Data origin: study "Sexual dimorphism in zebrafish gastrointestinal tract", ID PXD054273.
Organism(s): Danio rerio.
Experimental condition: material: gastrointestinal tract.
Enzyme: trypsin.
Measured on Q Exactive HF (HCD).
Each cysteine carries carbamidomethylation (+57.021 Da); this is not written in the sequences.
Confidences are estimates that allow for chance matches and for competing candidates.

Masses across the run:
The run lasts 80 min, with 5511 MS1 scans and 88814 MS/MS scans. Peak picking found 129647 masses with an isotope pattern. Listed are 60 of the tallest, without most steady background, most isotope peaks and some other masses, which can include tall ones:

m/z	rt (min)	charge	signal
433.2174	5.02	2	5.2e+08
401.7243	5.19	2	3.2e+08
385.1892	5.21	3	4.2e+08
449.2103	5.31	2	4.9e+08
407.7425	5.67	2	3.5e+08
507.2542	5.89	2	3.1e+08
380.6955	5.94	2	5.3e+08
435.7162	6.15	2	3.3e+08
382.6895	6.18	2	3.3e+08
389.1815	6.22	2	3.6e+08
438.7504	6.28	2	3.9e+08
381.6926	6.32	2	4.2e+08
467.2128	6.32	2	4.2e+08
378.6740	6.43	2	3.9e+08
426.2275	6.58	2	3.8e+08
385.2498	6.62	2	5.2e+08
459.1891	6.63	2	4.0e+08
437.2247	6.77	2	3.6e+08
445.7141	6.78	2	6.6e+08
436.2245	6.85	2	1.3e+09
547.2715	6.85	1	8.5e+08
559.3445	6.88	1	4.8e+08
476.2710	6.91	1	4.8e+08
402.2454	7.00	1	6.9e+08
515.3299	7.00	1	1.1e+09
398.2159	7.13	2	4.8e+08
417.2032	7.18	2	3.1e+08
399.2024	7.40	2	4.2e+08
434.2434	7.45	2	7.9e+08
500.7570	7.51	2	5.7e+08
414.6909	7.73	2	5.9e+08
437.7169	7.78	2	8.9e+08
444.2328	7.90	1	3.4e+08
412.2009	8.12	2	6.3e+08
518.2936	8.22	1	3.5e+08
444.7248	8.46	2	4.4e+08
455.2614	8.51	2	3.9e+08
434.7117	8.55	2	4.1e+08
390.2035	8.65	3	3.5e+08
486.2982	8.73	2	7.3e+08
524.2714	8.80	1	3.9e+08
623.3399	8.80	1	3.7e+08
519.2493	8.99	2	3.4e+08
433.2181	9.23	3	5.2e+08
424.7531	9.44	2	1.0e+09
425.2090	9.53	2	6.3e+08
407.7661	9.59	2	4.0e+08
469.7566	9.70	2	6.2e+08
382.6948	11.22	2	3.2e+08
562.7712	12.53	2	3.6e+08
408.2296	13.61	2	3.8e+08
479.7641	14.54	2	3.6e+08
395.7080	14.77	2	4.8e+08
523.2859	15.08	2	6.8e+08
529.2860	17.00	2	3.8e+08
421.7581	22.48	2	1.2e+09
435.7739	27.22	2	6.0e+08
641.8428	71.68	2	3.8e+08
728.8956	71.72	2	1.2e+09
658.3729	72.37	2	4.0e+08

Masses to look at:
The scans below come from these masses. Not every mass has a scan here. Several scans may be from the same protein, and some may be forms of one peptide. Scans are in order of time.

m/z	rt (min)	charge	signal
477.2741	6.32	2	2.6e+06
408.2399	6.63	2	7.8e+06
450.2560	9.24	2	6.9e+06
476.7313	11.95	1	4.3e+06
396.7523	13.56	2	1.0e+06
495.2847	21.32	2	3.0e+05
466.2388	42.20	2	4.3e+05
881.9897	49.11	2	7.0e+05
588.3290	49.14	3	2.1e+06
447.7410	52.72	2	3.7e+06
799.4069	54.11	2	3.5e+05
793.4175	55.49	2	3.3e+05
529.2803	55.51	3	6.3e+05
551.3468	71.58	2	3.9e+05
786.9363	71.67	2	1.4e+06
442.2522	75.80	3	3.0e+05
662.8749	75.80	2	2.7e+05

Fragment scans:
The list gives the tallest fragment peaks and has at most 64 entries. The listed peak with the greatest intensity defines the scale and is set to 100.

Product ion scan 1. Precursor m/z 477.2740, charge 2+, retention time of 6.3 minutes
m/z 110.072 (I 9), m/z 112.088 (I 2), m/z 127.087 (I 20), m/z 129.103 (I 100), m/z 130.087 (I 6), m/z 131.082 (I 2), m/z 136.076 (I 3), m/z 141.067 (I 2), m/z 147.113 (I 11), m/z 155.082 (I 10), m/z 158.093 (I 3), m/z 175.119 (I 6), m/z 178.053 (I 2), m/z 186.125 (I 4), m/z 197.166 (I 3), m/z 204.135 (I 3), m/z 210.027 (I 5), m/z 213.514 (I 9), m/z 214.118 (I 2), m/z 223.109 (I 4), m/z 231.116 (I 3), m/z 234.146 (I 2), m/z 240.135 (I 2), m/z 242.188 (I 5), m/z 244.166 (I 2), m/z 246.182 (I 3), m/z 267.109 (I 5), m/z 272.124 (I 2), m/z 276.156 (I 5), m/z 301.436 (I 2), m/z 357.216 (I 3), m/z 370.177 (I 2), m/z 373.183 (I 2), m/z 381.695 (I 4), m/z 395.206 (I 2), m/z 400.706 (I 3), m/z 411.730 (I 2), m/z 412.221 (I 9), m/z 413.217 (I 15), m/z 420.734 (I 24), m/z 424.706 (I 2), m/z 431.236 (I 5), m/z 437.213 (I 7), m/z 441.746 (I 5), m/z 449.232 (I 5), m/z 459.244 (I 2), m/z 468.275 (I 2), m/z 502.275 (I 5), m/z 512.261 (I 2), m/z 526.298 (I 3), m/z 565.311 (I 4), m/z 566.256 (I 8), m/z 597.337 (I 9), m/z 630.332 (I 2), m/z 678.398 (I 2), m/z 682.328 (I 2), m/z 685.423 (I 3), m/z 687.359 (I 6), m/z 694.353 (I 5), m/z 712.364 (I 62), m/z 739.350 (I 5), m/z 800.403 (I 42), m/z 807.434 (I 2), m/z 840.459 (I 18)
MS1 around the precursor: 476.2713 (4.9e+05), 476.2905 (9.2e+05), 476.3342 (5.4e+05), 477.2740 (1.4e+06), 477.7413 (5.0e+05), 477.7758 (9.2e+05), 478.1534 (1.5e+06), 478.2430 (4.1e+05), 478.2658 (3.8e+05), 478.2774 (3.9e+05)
What it could be:
1. LKDALHEK 0.90
2. IKDAIHEK 0.05
I/L variants: identical fragment masses.
Ions assigned (first sequence):
147.113 y1
276.156 y2
413.217 y3
526.298 y4
597.337 y5
712.364 y6
840.459 y7
420.734 y7++
242.188 b2
357.216 b3
678.398 b6
807.434 b7
129.103 y1-H2O
130.087 y1-NH3
395.206 y3-H2O
694.353 y6-H2O
411.730 y7-H2O++
412.221 y7-NH3++
468.275 prec-H2O++
437.213 internal-DALH
110.072 imm H

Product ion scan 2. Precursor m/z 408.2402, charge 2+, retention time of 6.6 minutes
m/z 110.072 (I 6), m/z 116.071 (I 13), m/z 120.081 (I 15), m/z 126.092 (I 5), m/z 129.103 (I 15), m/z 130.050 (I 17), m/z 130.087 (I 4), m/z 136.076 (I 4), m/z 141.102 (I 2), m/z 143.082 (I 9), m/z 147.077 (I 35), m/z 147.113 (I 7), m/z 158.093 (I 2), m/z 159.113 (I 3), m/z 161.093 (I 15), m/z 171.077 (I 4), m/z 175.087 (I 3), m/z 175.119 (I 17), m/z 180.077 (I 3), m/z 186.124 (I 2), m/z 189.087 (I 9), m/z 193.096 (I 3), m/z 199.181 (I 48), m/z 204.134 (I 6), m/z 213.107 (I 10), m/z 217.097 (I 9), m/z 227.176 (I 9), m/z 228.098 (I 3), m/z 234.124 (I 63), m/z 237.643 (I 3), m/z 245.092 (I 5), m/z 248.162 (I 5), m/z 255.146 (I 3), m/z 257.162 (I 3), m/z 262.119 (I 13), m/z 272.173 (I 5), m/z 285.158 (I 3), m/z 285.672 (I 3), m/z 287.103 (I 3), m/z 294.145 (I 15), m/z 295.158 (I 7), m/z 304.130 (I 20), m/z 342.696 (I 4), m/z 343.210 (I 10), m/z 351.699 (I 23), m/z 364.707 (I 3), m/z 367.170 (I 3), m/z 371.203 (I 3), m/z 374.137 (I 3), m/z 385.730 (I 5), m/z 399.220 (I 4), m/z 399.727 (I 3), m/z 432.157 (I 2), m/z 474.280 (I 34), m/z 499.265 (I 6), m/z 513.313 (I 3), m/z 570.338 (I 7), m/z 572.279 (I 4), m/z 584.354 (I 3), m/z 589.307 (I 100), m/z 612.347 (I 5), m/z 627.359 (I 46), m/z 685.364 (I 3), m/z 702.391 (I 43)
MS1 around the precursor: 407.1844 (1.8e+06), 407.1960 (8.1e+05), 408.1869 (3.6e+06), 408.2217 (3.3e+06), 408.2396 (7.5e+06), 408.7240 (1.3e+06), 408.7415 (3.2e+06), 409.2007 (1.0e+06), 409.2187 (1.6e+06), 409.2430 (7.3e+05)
What it could be:
1. ILDGNKR 0.75
Ions assigned:
175.119 y1
474.280 y4
237.643 y4++
589.307 y5
295.158 y5++
702.391 y6
351.699 y6++
227.176 b2
158.093 y1-NH3
572.279 y5-NH3
685.364 y6-NH3
342.696 y6-H2O++
199.181 a2
399.727 prec-NH3++

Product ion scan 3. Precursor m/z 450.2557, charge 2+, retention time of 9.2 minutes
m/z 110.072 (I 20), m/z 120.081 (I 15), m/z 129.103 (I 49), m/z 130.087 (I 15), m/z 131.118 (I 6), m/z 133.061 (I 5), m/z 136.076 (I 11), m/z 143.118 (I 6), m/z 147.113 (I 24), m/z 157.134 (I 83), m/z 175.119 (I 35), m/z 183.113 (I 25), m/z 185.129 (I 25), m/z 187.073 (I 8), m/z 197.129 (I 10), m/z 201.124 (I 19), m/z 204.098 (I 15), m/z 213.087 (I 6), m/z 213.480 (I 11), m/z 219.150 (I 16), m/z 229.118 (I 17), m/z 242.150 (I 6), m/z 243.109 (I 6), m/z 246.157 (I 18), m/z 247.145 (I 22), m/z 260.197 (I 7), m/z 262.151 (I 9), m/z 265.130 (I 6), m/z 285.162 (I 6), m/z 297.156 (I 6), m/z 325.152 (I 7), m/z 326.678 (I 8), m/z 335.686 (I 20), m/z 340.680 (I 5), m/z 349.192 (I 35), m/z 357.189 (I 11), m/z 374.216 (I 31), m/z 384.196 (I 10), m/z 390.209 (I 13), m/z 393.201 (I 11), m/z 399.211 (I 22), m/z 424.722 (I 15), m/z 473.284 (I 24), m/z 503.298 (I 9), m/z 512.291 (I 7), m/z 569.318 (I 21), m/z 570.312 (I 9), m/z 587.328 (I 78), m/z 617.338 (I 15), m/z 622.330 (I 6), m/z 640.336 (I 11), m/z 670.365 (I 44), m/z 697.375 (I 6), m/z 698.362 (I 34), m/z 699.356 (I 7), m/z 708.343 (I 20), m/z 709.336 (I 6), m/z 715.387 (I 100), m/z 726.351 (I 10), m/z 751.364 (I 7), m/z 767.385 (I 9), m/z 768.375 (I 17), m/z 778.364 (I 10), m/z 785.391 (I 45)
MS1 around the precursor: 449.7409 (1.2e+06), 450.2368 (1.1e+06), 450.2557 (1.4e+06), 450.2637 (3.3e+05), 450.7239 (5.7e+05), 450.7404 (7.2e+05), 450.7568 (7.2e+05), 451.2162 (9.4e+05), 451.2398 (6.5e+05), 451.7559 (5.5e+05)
What it could be:
1. ALQNVQAR 0.98
Ions assigned:
175.119 y1
246.157 y2
374.216 y3
473.284 y4
587.328 y5
715.387 y6
185.129 b2
357.189 y3-NH3
698.362 y6-NH3
157.134 a2

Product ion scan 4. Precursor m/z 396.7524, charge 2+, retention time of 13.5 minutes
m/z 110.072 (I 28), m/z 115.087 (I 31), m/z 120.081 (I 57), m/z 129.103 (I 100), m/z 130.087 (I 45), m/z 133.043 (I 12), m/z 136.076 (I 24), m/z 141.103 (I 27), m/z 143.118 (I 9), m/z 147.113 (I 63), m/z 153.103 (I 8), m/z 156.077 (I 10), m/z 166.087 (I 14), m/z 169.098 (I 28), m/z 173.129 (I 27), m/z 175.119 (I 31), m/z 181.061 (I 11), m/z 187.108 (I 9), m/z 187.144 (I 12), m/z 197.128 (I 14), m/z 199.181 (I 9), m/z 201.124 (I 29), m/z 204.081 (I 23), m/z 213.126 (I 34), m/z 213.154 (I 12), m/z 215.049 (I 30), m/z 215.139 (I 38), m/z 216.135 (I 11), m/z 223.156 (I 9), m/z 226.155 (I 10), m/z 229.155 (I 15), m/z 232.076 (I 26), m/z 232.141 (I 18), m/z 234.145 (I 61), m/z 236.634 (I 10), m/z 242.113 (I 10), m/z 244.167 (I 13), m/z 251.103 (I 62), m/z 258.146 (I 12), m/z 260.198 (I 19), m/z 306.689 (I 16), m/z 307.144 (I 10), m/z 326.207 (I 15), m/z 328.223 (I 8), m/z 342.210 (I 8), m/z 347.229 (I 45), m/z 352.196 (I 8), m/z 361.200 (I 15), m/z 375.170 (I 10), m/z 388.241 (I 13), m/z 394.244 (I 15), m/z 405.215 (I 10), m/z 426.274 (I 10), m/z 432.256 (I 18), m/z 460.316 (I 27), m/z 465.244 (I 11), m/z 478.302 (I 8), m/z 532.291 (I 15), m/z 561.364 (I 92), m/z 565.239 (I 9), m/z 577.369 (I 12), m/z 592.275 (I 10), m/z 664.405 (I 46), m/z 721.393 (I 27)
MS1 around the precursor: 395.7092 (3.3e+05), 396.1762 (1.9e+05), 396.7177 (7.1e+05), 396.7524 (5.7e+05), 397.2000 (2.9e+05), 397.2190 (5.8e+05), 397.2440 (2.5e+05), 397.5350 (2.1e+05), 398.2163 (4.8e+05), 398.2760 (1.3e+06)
What it could be:
1. KSVAFLK 0.95
Ions assigned:
147.113 y1
260.198 y2
478.302 y4
577.369 y5
664.405 y6
216.135 b2
129.103 y1-H2O
130.087 y1-NH3
388.241 prec-NH3++
120.081 imm F

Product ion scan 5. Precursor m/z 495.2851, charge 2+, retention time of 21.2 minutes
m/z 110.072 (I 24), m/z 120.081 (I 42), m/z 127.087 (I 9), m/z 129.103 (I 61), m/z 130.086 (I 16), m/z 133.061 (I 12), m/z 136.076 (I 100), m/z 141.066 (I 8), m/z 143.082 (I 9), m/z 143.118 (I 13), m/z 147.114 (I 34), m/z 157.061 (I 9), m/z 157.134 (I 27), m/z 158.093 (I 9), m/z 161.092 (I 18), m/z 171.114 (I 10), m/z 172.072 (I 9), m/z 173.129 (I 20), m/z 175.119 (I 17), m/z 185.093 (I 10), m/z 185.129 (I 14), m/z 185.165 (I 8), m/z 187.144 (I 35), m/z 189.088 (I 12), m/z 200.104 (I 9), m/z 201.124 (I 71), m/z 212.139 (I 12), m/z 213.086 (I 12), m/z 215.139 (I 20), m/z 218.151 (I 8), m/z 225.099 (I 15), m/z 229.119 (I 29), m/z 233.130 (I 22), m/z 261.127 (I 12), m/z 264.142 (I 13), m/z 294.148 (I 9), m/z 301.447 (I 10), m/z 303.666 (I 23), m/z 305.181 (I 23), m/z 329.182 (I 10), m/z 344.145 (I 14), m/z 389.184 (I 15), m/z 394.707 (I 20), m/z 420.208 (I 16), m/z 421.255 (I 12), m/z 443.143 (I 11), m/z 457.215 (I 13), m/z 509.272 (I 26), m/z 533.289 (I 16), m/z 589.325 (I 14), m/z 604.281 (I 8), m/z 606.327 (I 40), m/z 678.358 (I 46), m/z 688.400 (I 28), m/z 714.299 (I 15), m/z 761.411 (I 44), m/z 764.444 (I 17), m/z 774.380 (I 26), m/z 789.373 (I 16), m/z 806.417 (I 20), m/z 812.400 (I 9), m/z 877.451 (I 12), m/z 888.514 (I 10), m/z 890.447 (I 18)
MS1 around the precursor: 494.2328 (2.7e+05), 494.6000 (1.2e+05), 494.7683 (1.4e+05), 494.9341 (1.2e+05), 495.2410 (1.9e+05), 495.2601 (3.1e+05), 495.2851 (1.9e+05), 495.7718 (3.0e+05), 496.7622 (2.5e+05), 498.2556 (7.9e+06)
What it could be:
1. TSIVNSLQK 0.90
Ions assigned:
147.114 y1
589.325 y5
688.400 y6
888.514 y8
189.088 b2
129.103 y1-H2O
130.086 y1-NH3
161.092 a2

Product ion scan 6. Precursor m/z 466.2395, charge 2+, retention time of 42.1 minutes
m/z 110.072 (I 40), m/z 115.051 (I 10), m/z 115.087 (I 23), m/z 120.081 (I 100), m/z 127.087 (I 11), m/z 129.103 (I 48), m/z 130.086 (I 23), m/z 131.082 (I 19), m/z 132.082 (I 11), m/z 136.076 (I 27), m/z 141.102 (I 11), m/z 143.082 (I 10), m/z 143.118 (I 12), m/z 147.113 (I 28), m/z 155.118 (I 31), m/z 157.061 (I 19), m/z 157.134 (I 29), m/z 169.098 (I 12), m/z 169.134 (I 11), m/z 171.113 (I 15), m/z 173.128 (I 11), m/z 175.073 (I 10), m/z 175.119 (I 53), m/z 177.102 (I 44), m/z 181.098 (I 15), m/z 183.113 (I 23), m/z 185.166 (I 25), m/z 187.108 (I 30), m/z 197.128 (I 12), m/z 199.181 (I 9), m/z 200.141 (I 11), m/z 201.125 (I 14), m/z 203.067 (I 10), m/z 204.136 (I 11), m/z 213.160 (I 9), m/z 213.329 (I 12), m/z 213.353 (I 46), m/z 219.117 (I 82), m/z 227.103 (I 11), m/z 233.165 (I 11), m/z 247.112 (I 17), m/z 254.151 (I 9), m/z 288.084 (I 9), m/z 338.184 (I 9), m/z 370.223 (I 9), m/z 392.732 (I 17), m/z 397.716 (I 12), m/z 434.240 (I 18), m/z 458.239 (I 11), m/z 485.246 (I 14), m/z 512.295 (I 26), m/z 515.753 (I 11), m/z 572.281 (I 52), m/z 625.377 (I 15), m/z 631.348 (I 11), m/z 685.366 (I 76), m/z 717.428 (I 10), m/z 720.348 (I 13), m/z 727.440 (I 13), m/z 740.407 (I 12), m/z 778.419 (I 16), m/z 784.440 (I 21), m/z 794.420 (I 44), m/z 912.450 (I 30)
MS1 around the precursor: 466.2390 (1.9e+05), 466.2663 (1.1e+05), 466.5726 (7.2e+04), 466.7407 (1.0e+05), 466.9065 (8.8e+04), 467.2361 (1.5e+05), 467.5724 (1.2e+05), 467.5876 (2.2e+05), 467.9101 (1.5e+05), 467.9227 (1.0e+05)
What it could be:
1. M(ox)VLSFYR 0.99
Ions assigned:
175.119 y1
338.184 y2
485.246 y3
572.281 y4
685.366 y5
784.440 y6
247.112 b2
183.113 b2-CH4SO
219.117 a2
434.240 prec-CH4SO++
120.081 imm F
136.076 imm Y

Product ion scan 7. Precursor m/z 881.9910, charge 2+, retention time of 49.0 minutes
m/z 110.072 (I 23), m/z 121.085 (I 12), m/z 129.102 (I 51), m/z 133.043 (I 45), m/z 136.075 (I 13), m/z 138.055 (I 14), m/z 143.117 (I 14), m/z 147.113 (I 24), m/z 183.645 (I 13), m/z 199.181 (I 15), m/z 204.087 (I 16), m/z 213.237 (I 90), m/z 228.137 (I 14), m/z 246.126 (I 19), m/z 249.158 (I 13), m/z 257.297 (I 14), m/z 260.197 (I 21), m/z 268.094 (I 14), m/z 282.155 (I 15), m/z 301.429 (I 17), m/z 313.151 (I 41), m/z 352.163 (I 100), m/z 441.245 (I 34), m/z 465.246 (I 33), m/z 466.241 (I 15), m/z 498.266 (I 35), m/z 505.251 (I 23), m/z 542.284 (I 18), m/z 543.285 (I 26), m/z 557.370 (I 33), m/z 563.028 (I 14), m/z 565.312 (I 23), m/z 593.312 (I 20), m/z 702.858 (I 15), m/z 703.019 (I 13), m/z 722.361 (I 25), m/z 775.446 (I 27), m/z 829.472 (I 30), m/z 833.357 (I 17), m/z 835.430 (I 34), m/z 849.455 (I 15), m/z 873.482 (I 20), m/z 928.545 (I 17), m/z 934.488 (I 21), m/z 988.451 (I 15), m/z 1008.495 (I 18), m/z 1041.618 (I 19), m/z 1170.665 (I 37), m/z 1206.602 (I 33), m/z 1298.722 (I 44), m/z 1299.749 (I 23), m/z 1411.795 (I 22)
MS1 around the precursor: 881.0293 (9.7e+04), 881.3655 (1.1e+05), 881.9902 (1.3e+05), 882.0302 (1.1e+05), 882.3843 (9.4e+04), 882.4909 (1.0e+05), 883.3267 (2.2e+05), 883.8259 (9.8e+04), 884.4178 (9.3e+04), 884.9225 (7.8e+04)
What it could be:
1. VDHIQEIVTGNPTVIK 0.99
Ions assigned:
147.113 y1
260.197 y2
557.370 y5
829.472 y8
928.545 y9
1041.618 y10
1170.665 y11
1298.722 y12
1411.795 y13
352.163 b3
465.246 b4
593.312 b5
722.361 b6
835.430 b7
934.488 b8
1206.602 b11
702.858 b13++
129.102 y1-H2O
565.312 a5
873.482 prec-NH3++
313.151 internal-NPT
110.072 imm H

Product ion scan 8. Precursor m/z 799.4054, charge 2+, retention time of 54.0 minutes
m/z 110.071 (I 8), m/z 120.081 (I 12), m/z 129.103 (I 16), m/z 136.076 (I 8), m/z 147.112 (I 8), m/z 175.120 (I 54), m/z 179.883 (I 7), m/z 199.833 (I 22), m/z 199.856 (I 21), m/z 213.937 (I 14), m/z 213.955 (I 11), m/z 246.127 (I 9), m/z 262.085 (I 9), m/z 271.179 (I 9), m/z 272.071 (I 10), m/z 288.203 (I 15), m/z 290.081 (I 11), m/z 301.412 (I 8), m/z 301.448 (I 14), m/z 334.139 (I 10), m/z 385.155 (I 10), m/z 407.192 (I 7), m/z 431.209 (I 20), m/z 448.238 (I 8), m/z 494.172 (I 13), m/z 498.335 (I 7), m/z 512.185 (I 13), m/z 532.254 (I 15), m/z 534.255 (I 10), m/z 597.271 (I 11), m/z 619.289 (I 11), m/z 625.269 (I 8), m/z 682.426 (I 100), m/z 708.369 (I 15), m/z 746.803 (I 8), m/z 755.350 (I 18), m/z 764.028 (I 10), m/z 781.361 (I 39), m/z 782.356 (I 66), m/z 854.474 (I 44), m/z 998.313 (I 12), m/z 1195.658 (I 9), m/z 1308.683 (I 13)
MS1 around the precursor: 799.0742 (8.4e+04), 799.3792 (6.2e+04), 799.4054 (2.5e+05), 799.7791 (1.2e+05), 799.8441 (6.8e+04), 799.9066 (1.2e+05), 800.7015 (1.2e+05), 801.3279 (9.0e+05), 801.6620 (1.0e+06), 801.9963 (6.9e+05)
What it could be:
1. ECLNNIGDPSPLIR 0.95
Ions assigned:
175.120 y1
288.203 y2
498.335 y4
682.426 y6
854.474 y8
1195.658 y11
290.081 b2
271.179 y2-NH3
272.071 b2-H2O
385.155 b3-H2O
262.085 a2

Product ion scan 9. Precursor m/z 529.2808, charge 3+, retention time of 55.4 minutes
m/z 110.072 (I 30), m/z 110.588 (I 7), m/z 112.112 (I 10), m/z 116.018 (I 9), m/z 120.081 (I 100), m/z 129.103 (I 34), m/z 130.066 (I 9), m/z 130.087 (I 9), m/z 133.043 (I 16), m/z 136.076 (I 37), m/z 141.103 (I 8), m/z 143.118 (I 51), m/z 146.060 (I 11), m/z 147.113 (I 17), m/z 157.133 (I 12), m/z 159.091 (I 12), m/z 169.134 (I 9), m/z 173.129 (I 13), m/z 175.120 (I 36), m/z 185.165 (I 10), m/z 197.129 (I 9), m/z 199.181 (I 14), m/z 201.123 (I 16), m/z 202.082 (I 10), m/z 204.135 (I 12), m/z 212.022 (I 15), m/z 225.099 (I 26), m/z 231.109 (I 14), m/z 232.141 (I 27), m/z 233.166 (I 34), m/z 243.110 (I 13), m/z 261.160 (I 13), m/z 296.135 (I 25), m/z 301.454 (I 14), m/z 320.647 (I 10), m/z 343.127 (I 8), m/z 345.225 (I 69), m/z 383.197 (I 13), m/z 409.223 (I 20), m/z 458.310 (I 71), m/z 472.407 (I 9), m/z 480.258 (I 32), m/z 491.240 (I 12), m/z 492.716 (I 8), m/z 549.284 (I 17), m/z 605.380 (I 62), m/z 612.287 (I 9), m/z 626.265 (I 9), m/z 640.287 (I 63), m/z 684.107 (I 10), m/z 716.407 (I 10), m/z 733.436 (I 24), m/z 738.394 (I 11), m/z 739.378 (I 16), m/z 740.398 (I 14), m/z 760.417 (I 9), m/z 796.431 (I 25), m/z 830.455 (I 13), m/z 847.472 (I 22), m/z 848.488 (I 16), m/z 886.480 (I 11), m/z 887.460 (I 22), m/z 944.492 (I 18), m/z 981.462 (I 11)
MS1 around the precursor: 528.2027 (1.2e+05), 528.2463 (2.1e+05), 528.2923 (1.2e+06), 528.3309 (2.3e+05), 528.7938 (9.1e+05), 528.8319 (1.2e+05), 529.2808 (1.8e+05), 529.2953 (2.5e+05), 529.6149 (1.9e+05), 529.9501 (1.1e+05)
What it could be:
1. SHAIACVNQFIIGR 0.99
Ions assigned:
175.120 y1
232.141 y2
345.225 y3
458.310 y4
605.380 y5
733.436 y6
225.099 b2
296.135 b3
409.223 b4
480.258 b5
640.287 b6
320.647 b6++
981.462 b9
716.407 y6-NH3
830.455 y7-NH3
233.166 internal-FI-CO
243.110 internal-NQ
261.160 internal-FI
110.072 imm H
120.081 imm F
133.043 imm C(cam)

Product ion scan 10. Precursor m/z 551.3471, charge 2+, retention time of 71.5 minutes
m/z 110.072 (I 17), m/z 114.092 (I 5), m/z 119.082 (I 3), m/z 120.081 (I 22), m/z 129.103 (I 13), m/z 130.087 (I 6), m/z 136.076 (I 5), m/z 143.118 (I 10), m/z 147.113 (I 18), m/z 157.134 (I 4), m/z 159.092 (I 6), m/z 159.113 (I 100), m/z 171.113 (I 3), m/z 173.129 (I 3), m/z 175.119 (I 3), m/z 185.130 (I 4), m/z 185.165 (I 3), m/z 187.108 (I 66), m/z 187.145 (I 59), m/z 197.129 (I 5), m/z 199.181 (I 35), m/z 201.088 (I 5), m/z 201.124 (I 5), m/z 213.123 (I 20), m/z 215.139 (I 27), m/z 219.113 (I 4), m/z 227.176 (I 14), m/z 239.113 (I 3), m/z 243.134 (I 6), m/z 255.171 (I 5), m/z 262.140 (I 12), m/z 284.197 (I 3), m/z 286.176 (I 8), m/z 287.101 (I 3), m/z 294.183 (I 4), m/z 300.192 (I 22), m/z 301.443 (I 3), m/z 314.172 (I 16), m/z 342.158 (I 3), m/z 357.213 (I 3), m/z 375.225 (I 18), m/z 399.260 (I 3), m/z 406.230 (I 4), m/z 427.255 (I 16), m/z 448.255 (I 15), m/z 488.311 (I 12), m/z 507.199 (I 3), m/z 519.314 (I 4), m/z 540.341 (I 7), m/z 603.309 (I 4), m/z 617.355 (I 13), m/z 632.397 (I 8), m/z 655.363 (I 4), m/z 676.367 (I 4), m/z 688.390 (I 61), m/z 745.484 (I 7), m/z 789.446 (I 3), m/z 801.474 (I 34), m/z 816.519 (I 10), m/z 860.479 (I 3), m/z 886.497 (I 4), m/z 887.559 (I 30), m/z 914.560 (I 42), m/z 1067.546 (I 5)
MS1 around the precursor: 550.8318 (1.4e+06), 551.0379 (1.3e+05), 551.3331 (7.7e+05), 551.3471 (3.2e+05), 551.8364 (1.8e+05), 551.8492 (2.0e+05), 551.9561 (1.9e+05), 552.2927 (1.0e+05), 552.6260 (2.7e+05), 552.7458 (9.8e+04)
What it could be:
1. TLAALLLSTAK 0.99
Ions assigned:
147.113 y1
406.230 y4
519.314 y5
632.397 y6
745.484 y7
816.519 y8
887.559 y9
215.139 b2
286.176 b3
357.213 b4
129.103 y1-H2O
130.087 y1-NH3
201.124 y2-NH3
197.129 b2-H2O
187.145 a2
Probable second peptide in the scan: SVLIAEILDK (2+, m/z 550.83): b2 187.108, y2 262.140, b3 300.192, y3 375.225, y4 488.311, y5 617.355, y6 688.390, y7 801.474, y8 914.560

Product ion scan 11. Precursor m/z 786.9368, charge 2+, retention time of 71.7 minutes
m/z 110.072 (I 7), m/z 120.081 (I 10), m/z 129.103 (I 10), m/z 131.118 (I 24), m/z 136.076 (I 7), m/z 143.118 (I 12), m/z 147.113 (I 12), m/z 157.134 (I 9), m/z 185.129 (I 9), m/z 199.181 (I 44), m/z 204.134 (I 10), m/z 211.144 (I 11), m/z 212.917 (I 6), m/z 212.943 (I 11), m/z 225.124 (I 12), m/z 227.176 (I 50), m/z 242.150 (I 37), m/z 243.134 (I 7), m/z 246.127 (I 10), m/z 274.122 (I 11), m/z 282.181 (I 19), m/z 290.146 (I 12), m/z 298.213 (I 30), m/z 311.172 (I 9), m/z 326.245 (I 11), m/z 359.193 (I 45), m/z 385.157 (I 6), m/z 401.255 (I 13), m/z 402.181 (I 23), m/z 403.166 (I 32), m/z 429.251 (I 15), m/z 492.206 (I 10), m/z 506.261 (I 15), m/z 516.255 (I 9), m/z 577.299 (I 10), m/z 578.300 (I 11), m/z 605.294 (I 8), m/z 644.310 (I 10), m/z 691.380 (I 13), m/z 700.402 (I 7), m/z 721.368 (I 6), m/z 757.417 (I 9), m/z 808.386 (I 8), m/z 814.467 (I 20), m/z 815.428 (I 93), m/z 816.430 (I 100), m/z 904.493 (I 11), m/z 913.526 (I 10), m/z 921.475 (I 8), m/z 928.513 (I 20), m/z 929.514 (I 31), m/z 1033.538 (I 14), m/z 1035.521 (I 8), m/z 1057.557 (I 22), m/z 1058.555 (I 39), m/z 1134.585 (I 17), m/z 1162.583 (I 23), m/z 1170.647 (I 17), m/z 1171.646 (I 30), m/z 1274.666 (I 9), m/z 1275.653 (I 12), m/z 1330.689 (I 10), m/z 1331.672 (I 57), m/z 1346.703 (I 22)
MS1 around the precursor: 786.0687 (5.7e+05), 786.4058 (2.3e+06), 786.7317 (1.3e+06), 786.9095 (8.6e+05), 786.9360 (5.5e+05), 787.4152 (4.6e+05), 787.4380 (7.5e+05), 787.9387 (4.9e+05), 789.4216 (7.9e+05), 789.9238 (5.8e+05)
What it could be:
1. LIAIEENVICSALK 0.99
Ions assigned:
147.113 y1
578.300 y5
691.380 y6
904.493 y8
1033.538 y9
1162.583 y10
1275.653 y11
1346.703 y12
227.176 b2
298.213 b3
129.103 y1-H2O
199.181 a2

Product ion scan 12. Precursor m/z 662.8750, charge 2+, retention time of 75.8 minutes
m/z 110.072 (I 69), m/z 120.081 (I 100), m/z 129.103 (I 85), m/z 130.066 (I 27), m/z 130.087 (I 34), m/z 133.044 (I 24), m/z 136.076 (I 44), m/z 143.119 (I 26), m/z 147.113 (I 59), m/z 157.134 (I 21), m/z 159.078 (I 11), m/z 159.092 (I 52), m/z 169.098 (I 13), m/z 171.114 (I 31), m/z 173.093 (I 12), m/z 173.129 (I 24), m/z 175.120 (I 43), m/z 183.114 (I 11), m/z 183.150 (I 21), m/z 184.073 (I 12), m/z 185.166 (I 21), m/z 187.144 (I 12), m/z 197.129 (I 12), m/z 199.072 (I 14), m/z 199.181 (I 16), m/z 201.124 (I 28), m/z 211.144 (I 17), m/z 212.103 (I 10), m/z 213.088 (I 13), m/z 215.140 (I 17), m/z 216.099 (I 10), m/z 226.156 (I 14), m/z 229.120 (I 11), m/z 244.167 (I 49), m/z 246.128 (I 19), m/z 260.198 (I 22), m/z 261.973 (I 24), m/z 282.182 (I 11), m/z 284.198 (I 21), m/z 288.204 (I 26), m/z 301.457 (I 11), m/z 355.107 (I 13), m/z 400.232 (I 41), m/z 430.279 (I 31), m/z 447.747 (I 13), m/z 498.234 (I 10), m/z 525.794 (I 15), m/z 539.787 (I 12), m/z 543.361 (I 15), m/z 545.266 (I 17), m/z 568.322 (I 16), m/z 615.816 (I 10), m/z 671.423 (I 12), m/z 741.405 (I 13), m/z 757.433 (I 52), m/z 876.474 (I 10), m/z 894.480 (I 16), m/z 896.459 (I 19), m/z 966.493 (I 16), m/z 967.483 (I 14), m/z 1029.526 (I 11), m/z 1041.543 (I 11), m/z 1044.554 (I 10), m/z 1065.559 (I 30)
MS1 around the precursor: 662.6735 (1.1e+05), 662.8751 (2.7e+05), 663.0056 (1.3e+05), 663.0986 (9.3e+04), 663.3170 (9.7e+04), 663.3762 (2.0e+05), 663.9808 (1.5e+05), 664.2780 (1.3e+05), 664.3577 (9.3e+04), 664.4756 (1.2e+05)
What it could be:
1. GLLFHPDWVIK 0.99
Ions assigned:
147.113 y1
260.198 y2
757.433 y6
894.480 y7
447.747 y7++
1041.543 y8
171.114 b2
284.198 b3
568.322 b5
966.493 b8
1065.559 b9
129.103 y1-H2O
130.087 y1-NH3
876.474 y7-H2O
143.119 a2
498.234 internal-PDWV
110.072 imm H
120.081 imm F
159.092 imm W

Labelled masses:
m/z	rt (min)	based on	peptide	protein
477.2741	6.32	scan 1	LKDALHEK	iqgap2
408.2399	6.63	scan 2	ILDGNKR (uncertain)	tnpo2b, if the peptide is right
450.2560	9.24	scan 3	ALQNVQAR	nadsyn1
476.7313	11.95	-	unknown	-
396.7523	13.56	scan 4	KSVAFLK	c3a.2
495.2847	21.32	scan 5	TSIVNSLQK	c3a.2
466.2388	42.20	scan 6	M(ox)VLSFYR	iqgap2
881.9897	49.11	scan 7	VDHIQEIVTGNPTVIK	iqgap2
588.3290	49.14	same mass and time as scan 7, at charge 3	VDHIQEIVTGNPTVIK	iqgap2
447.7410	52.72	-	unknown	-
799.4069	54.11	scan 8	ECLNNIGDPSPLIR	tnpo2b
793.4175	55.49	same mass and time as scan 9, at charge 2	SHAIACVNQFIIGR	tnpo2b
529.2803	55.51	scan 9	SHAIACVNQFIIGR	tnpo2b
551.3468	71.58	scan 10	TLAALLLSTAK	iqgap2
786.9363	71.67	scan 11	LIAIEENVICSALK	c3a.2
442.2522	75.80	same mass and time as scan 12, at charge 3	GLLFHPDWVIK	tnpo2b
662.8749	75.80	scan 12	GLLFHPDWVIK	tnpo2b

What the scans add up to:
- Scans 1, 6, 7 and 10: 4 peptides of IQ motif-containing GTPase-activating protein 2 (iqgap2, A2CE93). These scans cover residues 567-577, 1047-1069 and 1176-1183 of its 1680 residues.
- Scans 4, 5 and 11: 3 peptides of Complement C3 (c3a.2, Q3MU74). These scans cover residues 287-295, 1083-1096 and 1161-1167 of its 1651 residues.
- Scans 8, 9 and 12: 3 peptides of Transportin-2 (tnpo2b, A0A8M9PNK8). These scans cover residues 92-105, 190-203 and 403-413 of its 889 residues. Scan 2 may belong here too.